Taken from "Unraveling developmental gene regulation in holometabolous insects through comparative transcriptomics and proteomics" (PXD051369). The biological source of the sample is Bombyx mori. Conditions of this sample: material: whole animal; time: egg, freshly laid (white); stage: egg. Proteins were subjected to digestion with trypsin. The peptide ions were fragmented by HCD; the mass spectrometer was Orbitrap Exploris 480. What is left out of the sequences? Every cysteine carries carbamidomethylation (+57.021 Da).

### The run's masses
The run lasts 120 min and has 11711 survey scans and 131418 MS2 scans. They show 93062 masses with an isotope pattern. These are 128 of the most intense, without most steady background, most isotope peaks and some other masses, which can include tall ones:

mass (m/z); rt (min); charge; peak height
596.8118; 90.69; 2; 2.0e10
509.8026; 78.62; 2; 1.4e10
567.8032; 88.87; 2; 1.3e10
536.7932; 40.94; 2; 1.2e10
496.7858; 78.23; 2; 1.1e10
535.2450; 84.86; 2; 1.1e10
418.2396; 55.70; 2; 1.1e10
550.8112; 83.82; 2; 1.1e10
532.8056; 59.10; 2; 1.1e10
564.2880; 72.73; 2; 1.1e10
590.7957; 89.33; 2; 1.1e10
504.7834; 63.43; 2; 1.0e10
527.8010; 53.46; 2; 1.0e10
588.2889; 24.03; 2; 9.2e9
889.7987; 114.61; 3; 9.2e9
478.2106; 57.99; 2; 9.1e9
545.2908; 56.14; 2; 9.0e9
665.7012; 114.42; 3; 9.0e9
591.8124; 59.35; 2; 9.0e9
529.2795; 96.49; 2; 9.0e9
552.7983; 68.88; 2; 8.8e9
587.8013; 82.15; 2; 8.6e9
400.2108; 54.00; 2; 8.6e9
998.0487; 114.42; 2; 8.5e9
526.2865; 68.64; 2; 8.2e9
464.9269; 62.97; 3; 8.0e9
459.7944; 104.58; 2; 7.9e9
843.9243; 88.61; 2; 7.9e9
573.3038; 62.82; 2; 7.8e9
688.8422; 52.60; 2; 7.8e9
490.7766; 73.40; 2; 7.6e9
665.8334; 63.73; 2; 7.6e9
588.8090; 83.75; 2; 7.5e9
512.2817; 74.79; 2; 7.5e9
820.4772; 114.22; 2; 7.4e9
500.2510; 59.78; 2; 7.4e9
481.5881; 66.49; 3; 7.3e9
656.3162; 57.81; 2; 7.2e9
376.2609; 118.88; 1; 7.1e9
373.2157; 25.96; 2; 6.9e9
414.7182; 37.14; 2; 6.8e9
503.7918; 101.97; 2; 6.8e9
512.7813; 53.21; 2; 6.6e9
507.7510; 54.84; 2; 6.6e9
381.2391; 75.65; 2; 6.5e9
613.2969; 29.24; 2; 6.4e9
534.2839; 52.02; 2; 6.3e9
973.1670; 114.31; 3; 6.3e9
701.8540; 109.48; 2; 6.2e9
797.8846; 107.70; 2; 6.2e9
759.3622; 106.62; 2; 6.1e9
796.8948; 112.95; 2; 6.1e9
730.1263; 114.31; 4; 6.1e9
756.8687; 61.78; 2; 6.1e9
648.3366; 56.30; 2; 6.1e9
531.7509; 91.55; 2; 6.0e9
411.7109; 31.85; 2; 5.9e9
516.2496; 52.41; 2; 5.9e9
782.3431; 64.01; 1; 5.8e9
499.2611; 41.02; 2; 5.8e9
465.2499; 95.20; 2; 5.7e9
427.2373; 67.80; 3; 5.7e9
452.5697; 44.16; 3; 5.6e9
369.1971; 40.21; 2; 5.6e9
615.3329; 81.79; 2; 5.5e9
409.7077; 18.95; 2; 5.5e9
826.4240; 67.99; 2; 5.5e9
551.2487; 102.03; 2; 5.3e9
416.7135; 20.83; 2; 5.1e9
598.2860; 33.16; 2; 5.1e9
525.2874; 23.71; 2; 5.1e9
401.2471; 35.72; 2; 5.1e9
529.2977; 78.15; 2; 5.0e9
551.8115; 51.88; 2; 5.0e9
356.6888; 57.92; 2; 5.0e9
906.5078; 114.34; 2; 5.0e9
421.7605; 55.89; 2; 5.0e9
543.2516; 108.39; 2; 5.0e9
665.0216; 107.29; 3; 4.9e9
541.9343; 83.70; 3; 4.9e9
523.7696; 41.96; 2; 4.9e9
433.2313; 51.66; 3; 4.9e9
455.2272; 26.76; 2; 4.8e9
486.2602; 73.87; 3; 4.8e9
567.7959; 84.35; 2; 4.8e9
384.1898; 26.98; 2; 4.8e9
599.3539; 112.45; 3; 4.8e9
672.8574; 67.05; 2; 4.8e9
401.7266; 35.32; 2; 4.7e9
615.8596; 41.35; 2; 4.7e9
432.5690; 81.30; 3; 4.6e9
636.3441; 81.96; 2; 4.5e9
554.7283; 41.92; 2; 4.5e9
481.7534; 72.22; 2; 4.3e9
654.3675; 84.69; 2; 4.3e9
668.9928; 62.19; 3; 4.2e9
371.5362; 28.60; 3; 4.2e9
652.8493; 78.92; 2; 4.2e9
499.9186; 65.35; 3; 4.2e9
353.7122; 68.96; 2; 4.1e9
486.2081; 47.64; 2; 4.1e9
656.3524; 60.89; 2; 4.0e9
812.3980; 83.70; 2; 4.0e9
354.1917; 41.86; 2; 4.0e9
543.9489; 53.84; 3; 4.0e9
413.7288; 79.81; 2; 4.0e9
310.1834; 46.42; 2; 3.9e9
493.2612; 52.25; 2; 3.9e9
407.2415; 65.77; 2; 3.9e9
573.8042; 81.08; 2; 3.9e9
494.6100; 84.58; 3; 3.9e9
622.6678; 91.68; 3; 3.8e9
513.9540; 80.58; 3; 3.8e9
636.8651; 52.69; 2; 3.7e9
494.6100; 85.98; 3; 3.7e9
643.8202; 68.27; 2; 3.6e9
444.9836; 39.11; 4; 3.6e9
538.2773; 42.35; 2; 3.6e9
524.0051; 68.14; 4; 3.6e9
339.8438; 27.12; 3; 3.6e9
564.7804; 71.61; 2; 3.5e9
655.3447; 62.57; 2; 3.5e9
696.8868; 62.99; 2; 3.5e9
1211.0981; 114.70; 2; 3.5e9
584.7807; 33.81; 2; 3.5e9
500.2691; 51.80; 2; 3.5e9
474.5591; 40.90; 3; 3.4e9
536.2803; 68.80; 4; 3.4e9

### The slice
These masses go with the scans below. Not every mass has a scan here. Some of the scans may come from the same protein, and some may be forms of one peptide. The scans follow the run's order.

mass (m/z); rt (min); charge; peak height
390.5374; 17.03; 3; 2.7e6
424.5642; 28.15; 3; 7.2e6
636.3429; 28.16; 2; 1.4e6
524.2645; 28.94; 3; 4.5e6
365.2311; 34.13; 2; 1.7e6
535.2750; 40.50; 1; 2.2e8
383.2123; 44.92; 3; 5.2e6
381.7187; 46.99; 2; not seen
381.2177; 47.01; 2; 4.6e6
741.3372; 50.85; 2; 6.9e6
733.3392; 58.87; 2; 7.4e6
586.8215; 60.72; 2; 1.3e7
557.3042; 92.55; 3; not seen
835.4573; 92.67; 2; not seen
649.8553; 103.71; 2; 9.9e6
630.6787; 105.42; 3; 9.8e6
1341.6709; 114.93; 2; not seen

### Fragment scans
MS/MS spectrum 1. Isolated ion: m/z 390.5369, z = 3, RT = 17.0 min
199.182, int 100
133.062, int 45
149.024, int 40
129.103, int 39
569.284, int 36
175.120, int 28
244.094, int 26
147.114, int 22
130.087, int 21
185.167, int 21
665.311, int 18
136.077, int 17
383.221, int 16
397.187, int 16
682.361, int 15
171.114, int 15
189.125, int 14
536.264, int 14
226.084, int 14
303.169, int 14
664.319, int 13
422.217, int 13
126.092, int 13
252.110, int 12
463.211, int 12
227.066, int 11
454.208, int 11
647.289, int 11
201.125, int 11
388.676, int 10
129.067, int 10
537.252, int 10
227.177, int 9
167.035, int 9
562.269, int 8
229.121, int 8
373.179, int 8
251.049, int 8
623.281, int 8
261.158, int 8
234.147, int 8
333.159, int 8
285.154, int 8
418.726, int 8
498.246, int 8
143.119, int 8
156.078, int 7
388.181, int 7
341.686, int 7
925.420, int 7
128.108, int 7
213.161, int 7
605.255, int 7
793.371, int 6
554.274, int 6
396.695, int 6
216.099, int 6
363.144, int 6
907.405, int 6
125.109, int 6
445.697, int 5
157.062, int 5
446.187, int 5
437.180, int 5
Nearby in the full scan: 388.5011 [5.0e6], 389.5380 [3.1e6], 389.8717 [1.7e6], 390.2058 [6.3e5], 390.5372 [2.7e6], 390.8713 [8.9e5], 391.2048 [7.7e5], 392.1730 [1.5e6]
Peak assignments: none
Top hit: no confident match

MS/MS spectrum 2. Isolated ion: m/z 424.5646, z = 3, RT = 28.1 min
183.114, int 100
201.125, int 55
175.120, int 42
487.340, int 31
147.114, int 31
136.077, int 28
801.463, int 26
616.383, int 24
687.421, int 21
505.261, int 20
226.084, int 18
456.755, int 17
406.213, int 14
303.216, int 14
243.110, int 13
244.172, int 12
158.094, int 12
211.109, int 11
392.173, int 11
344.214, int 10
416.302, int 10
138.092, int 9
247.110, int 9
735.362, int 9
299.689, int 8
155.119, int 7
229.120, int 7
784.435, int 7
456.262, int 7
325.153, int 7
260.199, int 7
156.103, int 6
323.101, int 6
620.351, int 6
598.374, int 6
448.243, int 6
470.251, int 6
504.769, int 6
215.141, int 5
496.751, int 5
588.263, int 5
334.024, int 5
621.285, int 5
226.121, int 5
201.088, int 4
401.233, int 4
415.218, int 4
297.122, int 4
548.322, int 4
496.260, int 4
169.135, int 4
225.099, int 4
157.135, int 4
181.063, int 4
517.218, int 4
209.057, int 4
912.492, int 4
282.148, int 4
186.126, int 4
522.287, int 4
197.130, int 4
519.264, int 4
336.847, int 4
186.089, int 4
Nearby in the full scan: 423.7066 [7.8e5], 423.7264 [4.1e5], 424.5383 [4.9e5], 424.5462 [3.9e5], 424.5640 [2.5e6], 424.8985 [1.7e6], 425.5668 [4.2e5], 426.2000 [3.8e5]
Peak assignments:
175.120 → y1 +R
303.216 → y2 +K
416.302 → y3 +L
487.340 → y4 +A
244.172 → y4++
616.383 → y5 +E
687.421 → y6 +A
344.214 → y6++
801.463 → y7 +N
401.233 → y7++
522.287 → y9++ +NQ
229.120 → b2 +EV
158.094 → y1-NH3
598.374 → y5-H2O
299.689 → y5-H2O++
784.435 → y7-NH3
912.492 → y8-NH3
456.262 → y8-H2O++
456.755 → y8-NH3++
211.109 → b2-H2O
325.153 → b3-H2O
201.125 → a2
186.089 → int. NA
201.088 → int. AE
243.110 → int. NQ
Top hit: EVNQNAEALKR
Confidence: confident, 99%
Next best: nothing close
From: V-type proton ATPase subunit a (A0A8R2R0B6)

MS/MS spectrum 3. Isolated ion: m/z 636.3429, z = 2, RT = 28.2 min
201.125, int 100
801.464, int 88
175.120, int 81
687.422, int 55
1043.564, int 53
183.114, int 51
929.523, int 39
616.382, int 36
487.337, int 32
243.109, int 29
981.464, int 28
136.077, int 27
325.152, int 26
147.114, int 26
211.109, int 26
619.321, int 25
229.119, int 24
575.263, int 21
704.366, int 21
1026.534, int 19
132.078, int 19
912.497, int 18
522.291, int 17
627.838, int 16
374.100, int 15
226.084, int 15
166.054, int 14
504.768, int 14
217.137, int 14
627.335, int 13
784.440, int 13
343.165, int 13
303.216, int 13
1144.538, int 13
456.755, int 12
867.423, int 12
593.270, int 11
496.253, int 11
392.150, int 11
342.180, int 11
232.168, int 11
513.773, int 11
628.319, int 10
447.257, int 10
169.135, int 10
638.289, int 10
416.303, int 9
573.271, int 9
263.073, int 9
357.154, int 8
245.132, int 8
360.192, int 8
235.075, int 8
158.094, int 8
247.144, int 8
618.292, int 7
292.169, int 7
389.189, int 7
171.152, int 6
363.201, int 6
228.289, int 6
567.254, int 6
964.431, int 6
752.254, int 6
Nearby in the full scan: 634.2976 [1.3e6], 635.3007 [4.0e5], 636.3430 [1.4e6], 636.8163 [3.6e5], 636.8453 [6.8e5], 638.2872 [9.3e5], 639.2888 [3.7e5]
The same neutral mass as scan 2, in a different charge state and at about the same time. The peaks in common include scan 2's y1, y2, y3, y4, y5, y6, y7 and y9++.
Peak assignments:
175.120 → y1 +R
303.216 → y2 +K
416.303 → y3 +L
487.337 → y4 +A
616.382 → y5 +E
687.422 → y6 +A
801.464 → y7 +N
929.523 → y8 +Q
1043.564 → y9 +N
522.291 → y9++
229.119 → b2 +EV
343.165 → b3 +N
158.094 → y1-NH3
784.440 → y7-NH3
912.497 → y8-NH3
456.755 → y8-NH3++
1026.534 → y9-NH3
513.773 → y9-NH3++
211.109 → b2-H2O
325.152 → b3-H2O
567.254 → b5-H2O
638.289 → b6-H2O
201.125 → a2
627.335 → precursor-H2O++
627.838 → precursor-NH3++
243.109 → int. NQ
342.180 → int. VNQ
357.154 → int. NQN
Top hit: EVNQNAEALKR
Confidence: confident, 99%
Next best: nothing close
From: V-type proton ATPase subunit a (A0A8R2R0B6)

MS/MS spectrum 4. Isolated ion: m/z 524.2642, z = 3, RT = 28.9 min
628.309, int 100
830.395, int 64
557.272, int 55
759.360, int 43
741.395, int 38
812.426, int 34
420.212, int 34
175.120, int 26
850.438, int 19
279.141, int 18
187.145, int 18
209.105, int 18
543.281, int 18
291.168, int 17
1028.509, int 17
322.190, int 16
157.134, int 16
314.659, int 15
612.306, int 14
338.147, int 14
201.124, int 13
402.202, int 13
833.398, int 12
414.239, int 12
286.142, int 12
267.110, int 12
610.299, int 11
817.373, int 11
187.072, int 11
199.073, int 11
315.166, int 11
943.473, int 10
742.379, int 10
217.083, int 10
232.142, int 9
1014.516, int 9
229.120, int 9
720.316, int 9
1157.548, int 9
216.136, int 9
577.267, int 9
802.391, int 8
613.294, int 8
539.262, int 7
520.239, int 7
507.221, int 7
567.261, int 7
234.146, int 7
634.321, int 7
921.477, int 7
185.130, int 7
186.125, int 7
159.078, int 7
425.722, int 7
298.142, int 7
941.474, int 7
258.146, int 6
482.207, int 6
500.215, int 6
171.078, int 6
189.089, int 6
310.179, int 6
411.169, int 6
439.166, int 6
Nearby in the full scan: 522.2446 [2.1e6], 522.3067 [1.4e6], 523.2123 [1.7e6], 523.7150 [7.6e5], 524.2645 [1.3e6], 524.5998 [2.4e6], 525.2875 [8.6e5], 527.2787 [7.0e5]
Peak assignments:
234.146 → y2 +SK
291.168 → y3 +G
420.212 → y4 +E
557.272 → y5 +H
279.141 → y5++
628.309 → y6 +A
314.659 → y6++
741.395 → y7 +I
812.426 → y8 +A
941.474 → y9 +E
1028.509 → y10 +S
1157.548 → y11 +E
186.125 → b2 +KG
315.166 → b3 +E
414.239 → b4 +V
543.281 → b5 +E
759.360 → b7 +SE
830.395 → b8 +A
943.473 → b9 +I
1014.516 → b10 +A
216.136 → y2-H2O
402.202 → y4-H2O
539.262 → y5-H2O
610.299 → y6-H2O
298.142 → b3-NH3
612.306 → b6-H2O
157.134 → int. AI-CO
159.078 → int. GE-CO
185.130 → int. AI
187.072 → int. GE
189.089 → int. ES-CO
199.073 → int. ES-H2O
201.124 → int. EV-CO
209.105 → int. AH
217.083 → int. ES
229.120 → int. EV
267.110 → int. HE
286.142 → int. GEV
322.190 → int. IAH
338.147 → int. AHE
Top hit: KGEVESEAIAHEGSK
Confidence: confident, 99%
Next best: nothing close
From: Coronin (A0A8R2HNR1)

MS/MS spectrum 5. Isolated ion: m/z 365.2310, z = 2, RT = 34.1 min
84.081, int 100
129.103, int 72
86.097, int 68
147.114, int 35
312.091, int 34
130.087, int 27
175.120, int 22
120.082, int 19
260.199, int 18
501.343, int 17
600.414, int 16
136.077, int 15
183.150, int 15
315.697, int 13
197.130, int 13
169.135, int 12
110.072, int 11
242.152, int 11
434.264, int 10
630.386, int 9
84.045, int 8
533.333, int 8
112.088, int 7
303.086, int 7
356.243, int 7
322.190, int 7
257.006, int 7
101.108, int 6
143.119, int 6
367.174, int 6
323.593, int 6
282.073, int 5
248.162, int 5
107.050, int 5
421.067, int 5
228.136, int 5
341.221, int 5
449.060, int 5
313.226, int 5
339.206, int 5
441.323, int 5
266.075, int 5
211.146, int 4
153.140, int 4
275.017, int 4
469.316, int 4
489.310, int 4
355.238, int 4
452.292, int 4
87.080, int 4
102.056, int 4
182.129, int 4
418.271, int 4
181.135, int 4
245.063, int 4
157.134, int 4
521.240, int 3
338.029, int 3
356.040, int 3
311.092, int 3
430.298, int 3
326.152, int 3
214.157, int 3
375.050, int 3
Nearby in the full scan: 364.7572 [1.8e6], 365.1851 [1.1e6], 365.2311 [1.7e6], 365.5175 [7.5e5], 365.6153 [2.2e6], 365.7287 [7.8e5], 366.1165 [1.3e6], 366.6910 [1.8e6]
Peak assignments:
147.114 → y1 +K
248.162 → y2 +T
434.264 → y4 +SV
533.333 → y5 +V
630.386 → y6 +P
315.697 → y6++
197.130 → b2 +VP
129.103 → y1-H2O
130.087 → y1-NH3
169.135 → a2
84.081 → Imm-K-NH3
101.108 → Imm-K
Top hit: VPVSVTK
Confidence: leaning, 80%
Next best: nothing close
From: Uncharacterized protein (A0A8R2DLB2), if the peptide is right

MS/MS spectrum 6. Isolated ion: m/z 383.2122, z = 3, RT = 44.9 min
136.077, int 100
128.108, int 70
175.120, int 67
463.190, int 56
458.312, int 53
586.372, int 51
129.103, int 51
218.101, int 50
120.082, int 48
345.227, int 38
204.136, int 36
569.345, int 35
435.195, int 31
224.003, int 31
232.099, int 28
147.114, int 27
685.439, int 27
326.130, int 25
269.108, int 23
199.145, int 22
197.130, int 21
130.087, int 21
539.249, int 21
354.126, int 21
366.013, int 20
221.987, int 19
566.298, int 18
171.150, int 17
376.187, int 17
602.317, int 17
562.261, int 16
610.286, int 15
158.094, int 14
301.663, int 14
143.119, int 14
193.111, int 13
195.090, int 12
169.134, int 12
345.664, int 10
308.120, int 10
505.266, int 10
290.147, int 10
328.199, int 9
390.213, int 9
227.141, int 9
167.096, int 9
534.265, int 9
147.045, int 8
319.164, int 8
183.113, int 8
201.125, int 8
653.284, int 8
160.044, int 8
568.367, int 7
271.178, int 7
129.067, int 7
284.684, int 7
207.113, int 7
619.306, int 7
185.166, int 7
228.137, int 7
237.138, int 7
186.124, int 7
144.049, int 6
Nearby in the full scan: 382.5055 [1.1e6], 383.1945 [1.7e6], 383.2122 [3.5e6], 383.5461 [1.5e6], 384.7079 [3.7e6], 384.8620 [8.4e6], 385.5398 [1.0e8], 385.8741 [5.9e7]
Peak assignments:
175.120 → y1 +R
345.227 → y3 +GL
458.312 → y4 +L
586.372 → y5 +Q
685.439 → y6 +V
269.108 → b2 +HM
326.130 → b3 +G
463.190 → b4 +H
232.099 → b4++
562.261 → b5 +V
345.664 → b6++ +Q
158.094 → y1-NH3
271.178 → y2-NH3
328.199 → y3-NH3
569.345 → y5-NH3
308.120 → b3-H2O
435.195 → a4
534.265 → a5
Top hit: HMGHVQLGLR
Confidence: confident, 99%
Next best: nothing close
From: V-type proton ATPase subunit a (A0A8R2R0B6)

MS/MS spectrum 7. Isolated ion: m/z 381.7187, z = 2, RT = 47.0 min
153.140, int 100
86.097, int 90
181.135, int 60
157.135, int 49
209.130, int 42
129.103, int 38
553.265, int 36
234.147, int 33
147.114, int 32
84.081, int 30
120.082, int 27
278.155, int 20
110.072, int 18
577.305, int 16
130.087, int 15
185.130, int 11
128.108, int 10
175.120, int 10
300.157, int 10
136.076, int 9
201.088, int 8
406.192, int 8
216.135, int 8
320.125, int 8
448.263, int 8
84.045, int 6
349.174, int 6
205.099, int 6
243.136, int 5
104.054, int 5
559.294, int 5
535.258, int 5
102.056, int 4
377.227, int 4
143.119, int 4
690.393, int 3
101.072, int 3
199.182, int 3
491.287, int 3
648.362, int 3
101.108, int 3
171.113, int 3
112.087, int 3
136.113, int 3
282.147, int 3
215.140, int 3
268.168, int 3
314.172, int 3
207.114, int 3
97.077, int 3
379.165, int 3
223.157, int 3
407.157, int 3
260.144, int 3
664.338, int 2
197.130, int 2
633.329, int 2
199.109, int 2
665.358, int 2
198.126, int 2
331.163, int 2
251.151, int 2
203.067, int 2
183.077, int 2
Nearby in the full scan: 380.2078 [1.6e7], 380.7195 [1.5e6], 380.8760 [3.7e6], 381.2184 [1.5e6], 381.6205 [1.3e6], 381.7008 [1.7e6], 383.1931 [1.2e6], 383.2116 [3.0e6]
Peak assignments:
147.114 → y1 +K
278.155 → y2 +M
377.227 → y3 +V
448.263 → y4 +A
577.305 → y5 +E
690.393 → y6 +L
185.130 → b2 +AL
314.172 → b3 +E
129.103 → y1-H2O
130.087 → y1-NH3
260.144 → y2-H2O
559.294 → y5-H2O
157.135 → a2
282.147 → int. EAV-H2O
300.157 → int. EAV
84.045 → Imm-E-H2O
84.081 → Imm-K-NH3
86.097 → Imm-L/I
101.108 → Imm-K
102.056 → Imm-E
104.054 → Imm-M
Top hit: ALEAVMK with an M+1 precursor
Confidence: confident, 99%
Next best: nothing close
From: Coronin (A0A8R2HNR1)

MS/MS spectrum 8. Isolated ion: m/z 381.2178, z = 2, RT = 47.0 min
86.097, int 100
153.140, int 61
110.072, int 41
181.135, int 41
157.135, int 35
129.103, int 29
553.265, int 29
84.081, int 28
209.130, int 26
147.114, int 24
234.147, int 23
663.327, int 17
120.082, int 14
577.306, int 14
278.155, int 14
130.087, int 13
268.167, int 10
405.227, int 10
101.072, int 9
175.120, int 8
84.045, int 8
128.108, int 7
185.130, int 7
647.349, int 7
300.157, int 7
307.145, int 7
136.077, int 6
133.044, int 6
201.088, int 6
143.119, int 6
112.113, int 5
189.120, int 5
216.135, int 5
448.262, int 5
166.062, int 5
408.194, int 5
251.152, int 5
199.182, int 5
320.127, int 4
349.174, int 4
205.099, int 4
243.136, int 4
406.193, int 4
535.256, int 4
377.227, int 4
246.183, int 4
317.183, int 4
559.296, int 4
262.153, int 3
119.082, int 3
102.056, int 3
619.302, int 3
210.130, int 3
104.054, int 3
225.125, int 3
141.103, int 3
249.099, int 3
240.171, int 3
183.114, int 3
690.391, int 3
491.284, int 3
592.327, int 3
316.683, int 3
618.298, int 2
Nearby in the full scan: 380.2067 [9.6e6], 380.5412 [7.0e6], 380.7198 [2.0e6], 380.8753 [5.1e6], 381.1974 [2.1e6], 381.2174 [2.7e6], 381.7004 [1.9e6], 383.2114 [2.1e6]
Peak assignments:
147.114 → y1 +K
278.155 → y2 +M
377.227 → y3 +V
448.262 → y4 +A
577.306 → y5 +E
690.391 → y6 +L
185.130 → b2 +AL
129.103 → y1-H2O
130.087 → y1-NH3
559.296 → y5-H2O
157.135 → a2
300.157 → int. EAV
84.045 → Imm-E-H2O
84.081 → Imm-K-NH3
86.097 → Imm-L/I
102.056 → Imm-E
104.054 → Imm-M
Top hit: ALEAVMK
Confidence: confident, 99%
Next best: nothing close
From: Coronin (A0A8R2HNR1)

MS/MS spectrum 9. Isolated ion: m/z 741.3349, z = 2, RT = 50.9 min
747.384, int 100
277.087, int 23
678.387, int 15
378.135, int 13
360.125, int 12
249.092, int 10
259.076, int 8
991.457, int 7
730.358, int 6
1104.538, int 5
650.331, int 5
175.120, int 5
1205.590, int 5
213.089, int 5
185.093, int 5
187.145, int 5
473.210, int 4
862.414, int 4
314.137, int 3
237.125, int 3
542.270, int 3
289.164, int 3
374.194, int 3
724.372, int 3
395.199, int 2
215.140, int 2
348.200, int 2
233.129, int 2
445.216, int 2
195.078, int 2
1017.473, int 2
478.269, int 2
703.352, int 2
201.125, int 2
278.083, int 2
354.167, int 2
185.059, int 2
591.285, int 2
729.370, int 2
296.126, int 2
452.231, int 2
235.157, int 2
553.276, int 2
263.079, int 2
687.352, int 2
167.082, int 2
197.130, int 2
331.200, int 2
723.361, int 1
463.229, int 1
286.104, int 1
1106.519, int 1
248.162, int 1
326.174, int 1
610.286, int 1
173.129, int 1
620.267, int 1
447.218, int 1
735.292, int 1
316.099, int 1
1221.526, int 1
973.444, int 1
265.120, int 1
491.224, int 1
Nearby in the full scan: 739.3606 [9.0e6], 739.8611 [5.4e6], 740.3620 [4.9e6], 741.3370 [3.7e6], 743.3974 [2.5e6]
Peak assignments:
175.120 → y1 +R
289.164 → y2 +N
452.231 → y3 +Y
553.276 → y4 +T
650.331 → y5 +P
747.384 → y6 +P
374.194 → y6++
862.414 → y7 +D
991.457 → y8 +E
1104.538 → y9 +I
1205.590 → y10 +T
277.087 → b2 +M(ox)E
378.135 → b3 +T
491.224 → b4 +I
620.267 → b5 +E
735.292 → b6 +D
729.370 → y6-H2O
730.358 → y6-NH3
973.444 → y8-H2O
213.089 → b2-CH4SO
259.076 → b2-H2O
314.137 → b3-CH4SO
360.125 → b3-H2O
473.210 → b4-H2O
249.092 → a2
463.229 → a4
187.145 → int. TI-CO
197.130 → int. TI-H2O
215.140 → int. TI
237.125 → int. TY-CO
265.120 → int. TY
Top hit: M(ox)ETIEDPPTYNR
Confidence: confident, 99%
Next best: nothing close
From: V-type proton ATPase subunit a (A0A8R2R0B6)

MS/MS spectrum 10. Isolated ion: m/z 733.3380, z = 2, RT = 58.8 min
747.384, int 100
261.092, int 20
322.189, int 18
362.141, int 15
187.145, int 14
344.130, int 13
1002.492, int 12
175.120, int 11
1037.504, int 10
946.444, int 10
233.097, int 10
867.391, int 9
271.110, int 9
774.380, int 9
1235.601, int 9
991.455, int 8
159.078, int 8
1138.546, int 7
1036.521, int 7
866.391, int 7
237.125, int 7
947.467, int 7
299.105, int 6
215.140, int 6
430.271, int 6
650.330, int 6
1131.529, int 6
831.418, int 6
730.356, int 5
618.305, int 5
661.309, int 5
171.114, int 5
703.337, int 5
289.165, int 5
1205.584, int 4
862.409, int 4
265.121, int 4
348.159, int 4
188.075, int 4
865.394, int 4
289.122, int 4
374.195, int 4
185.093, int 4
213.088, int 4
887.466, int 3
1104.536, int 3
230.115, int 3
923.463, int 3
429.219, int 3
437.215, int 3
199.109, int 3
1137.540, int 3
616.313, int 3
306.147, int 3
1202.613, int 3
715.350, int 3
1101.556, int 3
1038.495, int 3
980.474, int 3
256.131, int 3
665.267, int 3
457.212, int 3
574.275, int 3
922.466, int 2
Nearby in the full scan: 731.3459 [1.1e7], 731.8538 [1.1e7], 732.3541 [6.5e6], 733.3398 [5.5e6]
Compared with scan 9, the neutral mass is about 15.99 Da lighter. Shared peaks include that scan's y2, y5, y6, y6++, y7, y8, y9 and y10. Shifted by that mass: scan 9's b2 to 261.092, b3 to 362.141.
Peak assignments:
175.120 → y1 +R
289.165 → y2 +N
650.330 → y5 +PTY
747.384 → y6 +P
374.195 → y6++
862.409 → y7 +D
991.455 → y8 +E
1104.536 → y9 +I
1205.584 → y10 +T
261.092 → b2 +ME
362.141 → b3 +T
730.356 → y6-NH3
344.130 → b3-H2O
457.212 → b4-H2O
233.097 → a2
171.114 → int. PT-CO
185.093 → int. DP-CO
187.145 → int. TI-CO
199.109 → int. PT
213.088 → int. DP
215.140 → int. TI
Top hit: METIEDPPTYNR
Confidence: confident, 99%
Next best: nothing close
From: V-type proton ATPase subunit a (A0A8R2R0B6)
Probable co-eluting peptide: TYTVDIASPSGEAR (2+), giving b2 265.121, y6 616.313, y7 703.337, y8 774.380, y9 887.466, y10 1002.492, y11 1101.556, y12 1202.613

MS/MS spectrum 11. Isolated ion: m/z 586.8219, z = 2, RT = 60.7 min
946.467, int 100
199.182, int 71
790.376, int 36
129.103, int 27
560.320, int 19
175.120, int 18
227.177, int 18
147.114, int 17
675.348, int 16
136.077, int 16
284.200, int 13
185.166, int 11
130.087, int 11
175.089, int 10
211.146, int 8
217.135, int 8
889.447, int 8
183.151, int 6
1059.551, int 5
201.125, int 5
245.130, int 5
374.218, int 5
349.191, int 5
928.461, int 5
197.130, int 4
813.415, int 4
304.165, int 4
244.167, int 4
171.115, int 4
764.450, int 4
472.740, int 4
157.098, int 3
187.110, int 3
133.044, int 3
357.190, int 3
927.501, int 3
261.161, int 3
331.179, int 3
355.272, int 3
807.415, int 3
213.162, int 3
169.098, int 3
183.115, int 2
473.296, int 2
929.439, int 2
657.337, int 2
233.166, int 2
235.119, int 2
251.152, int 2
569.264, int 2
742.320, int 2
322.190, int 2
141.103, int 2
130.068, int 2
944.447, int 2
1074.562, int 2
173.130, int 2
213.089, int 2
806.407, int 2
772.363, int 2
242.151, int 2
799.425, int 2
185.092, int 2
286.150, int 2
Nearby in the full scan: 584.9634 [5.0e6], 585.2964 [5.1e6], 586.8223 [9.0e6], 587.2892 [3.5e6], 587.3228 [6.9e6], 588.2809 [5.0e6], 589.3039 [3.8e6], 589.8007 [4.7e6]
Peak assignments:
175.120 → y1 +R
374.218 → y3 +AQ
560.320 → y5 +SV
675.348 → y6 +D
790.376 → y7 +D
889.447 → y8 +V
946.467 → y9 +G
1059.551 → y10 +I
227.177 → b2 +LI
284.200 → b3 +G
799.425 → b8
286.150 → y2-NH3
357.190 → y3-NH3
657.337 → y6-H2O
772.363 → y7-H2O
928.461 → y9-H2O
929.439 → y9-NH3
199.182 → a2
129.103 → int. GV-CO
157.098 → int. GV
169.098 → int. SV-H2O
171.115 → int. IG
187.110 → int. SV
Top hit: LIGVDDSVAQR
Confidence: confident, 99%
Next best: nothing close
From: Uncharacterized protein (A0A8R2DLB2)

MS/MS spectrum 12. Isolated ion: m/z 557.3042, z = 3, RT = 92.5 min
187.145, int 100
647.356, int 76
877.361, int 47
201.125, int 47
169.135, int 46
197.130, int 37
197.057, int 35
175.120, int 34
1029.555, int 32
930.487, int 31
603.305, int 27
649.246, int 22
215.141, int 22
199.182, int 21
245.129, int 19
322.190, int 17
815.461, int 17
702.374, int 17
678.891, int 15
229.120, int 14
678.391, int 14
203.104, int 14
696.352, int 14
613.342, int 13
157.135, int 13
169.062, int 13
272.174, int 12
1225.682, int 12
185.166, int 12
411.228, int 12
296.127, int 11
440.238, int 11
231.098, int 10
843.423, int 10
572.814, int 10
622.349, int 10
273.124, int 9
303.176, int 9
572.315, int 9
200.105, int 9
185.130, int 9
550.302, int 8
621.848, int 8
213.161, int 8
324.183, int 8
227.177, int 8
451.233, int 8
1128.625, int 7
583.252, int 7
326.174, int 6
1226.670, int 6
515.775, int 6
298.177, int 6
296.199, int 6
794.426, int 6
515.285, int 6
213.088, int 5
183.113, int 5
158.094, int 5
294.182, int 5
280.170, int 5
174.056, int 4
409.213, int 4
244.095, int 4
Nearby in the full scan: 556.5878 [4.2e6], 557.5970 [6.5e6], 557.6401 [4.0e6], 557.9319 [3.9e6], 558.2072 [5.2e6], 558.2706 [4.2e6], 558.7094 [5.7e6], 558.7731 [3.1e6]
Peak assignments:
175.120 → y1 +R
303.176 → y2 +Q
440.238 → y3 +H
603.305 → y4 +Y
702.374 → y5 +V
815.461 → y6 +L
930.487 → y7 +D
1029.555 → y8 +V
515.285 → y8++
1128.625 → y9 +V
1225.682 → y10 +P
613.342 → y10++
215.141 → b2 +TL
158.094 → y1-NH3
197.130 → b2-H2O
298.177 → b3-H2O
187.145 → a2
296.199 → int. PVV
326.174 → int. EPV
411.228 → int. PVVD
Top hit: TLTEPVVDLVYHQR
Confidence: confident, 99%
Next best: nothing close
From: Coronin (A0A8R2HNR1)

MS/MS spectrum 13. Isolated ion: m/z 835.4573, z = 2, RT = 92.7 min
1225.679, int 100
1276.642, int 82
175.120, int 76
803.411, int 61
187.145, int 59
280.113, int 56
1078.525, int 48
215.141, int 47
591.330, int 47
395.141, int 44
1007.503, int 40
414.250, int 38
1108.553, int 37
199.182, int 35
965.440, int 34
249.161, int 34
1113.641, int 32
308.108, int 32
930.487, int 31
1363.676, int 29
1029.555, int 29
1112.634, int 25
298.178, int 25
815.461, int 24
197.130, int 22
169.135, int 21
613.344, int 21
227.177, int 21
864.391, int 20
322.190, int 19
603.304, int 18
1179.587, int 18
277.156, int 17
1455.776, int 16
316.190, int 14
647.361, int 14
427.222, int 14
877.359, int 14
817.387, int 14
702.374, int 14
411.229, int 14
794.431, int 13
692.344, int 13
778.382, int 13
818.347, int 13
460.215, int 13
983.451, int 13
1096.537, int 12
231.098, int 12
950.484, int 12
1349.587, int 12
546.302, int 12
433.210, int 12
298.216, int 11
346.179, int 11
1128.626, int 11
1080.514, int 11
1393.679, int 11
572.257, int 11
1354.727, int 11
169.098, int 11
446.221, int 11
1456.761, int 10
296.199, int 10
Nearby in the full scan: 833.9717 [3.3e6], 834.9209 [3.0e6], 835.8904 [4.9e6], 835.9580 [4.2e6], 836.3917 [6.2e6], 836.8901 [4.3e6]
The same neutral mass as scan 12, at another charge and at about the same time. Recurring here: that scan's y4, y5, y6, y7, y8, y9, y10 and y10++.
Peak assignments:
175.120 → y1 +R
603.304 → y4 +YHQ
702.374 → y5 +V
815.461 → y6 +L
930.487 → y7 +D
1029.555 → y8 +V
1128.626 → y9 +V
1225.679 → y10 +P
613.344 → y10++
1354.727 → y11 +E
1455.776 → y12 +T
215.141 → b2 +TL
316.190 → b3 +T
197.130 → b2-H2O
298.178 → b3-H2O
427.222 → b4-H2O
187.145 → a2
296.199 → int. PVV
411.229 → int. PVVD
Top hit: TLTEPVVDLVYHQR
Confidence: confident, 99%
Next best: nothing close
From: Coronin (A0A8R2HNR1)

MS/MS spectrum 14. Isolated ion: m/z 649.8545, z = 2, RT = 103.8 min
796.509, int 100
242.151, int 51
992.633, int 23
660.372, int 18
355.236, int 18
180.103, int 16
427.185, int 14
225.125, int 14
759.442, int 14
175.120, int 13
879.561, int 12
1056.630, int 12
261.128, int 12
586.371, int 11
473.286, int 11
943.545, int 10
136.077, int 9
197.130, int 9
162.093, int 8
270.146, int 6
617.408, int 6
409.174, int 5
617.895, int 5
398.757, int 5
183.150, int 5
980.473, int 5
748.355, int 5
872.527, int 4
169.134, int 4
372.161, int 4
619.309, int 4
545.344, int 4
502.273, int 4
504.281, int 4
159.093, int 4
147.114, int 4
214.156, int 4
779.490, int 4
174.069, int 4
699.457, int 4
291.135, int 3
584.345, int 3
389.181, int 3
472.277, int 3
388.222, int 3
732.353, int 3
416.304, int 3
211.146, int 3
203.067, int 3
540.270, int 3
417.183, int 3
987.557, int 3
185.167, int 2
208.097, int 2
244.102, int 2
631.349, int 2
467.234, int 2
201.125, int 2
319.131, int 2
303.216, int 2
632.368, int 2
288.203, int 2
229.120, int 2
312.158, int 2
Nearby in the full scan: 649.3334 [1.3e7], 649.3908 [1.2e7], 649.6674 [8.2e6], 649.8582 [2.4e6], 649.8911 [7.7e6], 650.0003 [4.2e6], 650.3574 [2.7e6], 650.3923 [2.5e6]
Peak assignments:
147.114 → y1 +K
303.216 → y2 +R
416.304 → y3 +I
545.344 → y4 +E
660.372 → y5 +D
759.442 → y6 +V
872.527 → y7 +L
987.557 → y8 +D
225.125 → b2 +(pyro)-QL
312.158 → b3 +S
427.185 → b4 +D
540.270 → b5 +L
208.097 → b2-NH3
409.174 → b4-H2O
197.130 → a2
Top hit: (pyro)-QLSDLVDEIRK
Confidence: confident, 99%
Next best: nothing close
From: Coronin (A0A8R2HNR1)
Probable co-eluting peptide: LQLM(ox)PILGQLR (2+), giving y1 175.120, b2 242.151, y2 288.203, b3 355.236, y4 473.286, b4 502.273, y5 586.371, y6 699.457, y7 796.509, y8 943.545, y9 1056.630

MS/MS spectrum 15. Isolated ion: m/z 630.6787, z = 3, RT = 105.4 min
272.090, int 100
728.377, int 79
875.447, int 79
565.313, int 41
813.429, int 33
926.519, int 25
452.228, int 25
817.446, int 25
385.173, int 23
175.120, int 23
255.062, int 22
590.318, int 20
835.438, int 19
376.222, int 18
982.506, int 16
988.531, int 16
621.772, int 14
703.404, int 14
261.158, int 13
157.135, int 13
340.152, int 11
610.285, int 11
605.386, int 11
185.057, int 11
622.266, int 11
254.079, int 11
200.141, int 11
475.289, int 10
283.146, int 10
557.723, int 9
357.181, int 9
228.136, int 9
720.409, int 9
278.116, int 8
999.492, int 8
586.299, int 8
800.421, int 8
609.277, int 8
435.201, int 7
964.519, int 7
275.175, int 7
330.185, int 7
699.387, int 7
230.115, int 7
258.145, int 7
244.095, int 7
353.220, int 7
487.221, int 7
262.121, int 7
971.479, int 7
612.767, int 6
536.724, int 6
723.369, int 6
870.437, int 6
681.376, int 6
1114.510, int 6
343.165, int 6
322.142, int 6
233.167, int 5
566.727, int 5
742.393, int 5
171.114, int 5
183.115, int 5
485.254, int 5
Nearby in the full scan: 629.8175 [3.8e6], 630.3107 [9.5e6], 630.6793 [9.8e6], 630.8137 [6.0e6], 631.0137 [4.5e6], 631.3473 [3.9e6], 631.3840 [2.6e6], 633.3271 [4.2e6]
Peak assignments:
275.175 → y2 +QK
376.222 → y3 +T
475.289 → y4 +V
590.318 → y5 +D
703.404 → y6 +L
817.446 → y7 +N
964.519 → y8 +F
485.254 → b4
586.299 → b5 +T
699.387 → b6 +L
813.429 → b7 +N
926.519 → b8 +L
258.145 → y2-NH3
800.421 → y7-NH3
330.185 → b3-H2O
681.376 → b6-H2O
157.135 → a2
343.165 → int. NLD
Top hit: AIYHTLNLFNLDVTQK
Confidence: confident, 99%
Next best: nothing close
From: V-type proton ATPase subunit a (A0A8R2R0B6)
Probable co-eluting peptide: GGYFDDFGIIR (2+), giving y1 175.120, b3 278.116, y6 720.409, y7 835.438, y8 982.506

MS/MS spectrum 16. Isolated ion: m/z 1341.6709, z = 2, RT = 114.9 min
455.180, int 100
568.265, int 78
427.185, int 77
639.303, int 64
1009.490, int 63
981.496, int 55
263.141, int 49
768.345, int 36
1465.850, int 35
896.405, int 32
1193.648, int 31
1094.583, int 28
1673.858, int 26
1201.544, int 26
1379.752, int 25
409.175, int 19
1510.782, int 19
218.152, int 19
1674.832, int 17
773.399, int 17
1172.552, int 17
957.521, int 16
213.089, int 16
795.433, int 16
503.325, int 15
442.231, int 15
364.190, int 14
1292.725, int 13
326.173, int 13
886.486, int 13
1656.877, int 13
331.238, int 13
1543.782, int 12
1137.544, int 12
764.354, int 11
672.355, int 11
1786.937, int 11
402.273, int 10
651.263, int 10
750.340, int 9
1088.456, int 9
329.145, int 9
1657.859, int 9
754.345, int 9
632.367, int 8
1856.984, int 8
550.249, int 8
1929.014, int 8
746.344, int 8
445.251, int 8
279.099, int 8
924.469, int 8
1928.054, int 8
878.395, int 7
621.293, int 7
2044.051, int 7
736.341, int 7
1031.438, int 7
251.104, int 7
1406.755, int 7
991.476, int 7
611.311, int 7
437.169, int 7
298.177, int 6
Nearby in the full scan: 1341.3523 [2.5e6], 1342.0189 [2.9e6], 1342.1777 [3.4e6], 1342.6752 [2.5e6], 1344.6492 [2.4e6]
Peak assignments: none
Top hit: not identified

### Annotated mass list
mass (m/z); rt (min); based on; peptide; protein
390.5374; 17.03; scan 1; not assigned; -
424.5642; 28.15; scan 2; EVNQNAEALKR; V-type proton ATPase subunit a (A0A8R2R0B6)
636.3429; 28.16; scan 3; EVNQNAEALKR; V-type proton ATPase subunit a (A0A8R2R0B6)
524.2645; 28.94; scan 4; KGEVESEAIAHEGSK; Coronin (A0A8R2HNR1)
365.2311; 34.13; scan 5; VPVSVTK (uncertain); Uncharacterized protein (A0A8R2DLB2), if the peptide is right
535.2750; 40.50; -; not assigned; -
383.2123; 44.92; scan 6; HMGHVQLGLR; V-type proton ATPase subunit a (A0A8R2R0B6)
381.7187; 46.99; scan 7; ALEAVMK with an M+1 precursor; Coronin (A0A8R2HNR1)
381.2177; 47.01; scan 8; ALEAVMK; Coronin (A0A8R2HNR1)
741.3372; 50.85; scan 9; M(ox)ETIEDPPTYNR; V-type proton ATPase subunit a (A0A8R2R0B6)
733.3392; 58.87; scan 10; METIEDPPTYNR; V-type proton ATPase subunit a (A0A8R2R0B6)
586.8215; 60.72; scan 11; LIGVDDSVAQR; Uncharacterized protein (A0A8R2DLB2)
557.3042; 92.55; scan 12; TLTEPVVDLVYHQR; Coronin (A0A8R2HNR1)
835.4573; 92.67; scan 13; TLTEPVVDLVYHQR; Coronin (A0A8R2HNR1)
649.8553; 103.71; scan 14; (pyro)-QLSDLVDEIRK; Coronin (A0A8R2HNR1)
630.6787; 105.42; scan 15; AIYHTLNLFNLDVTQK; V-type proton ATPase subunit a (A0A8R2R0B6)
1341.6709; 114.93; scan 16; not assigned; -

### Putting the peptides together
- Scans 2, 3, 6, 9, 10 and 15: 4 peptides of V-type proton ATPase subunit a (A0A8R2R0B6). These scans cover residues 111-121, 165-174, 318-333 and 371-382 of its 852 residues.
- Scans 4, 7, 8, 12, 13 and 14: 4 peptides of Coronin (A0A8R2HNR1). These scans cover residues 179-192, 265-279, 523-533 and 547-553 of its 587 residues.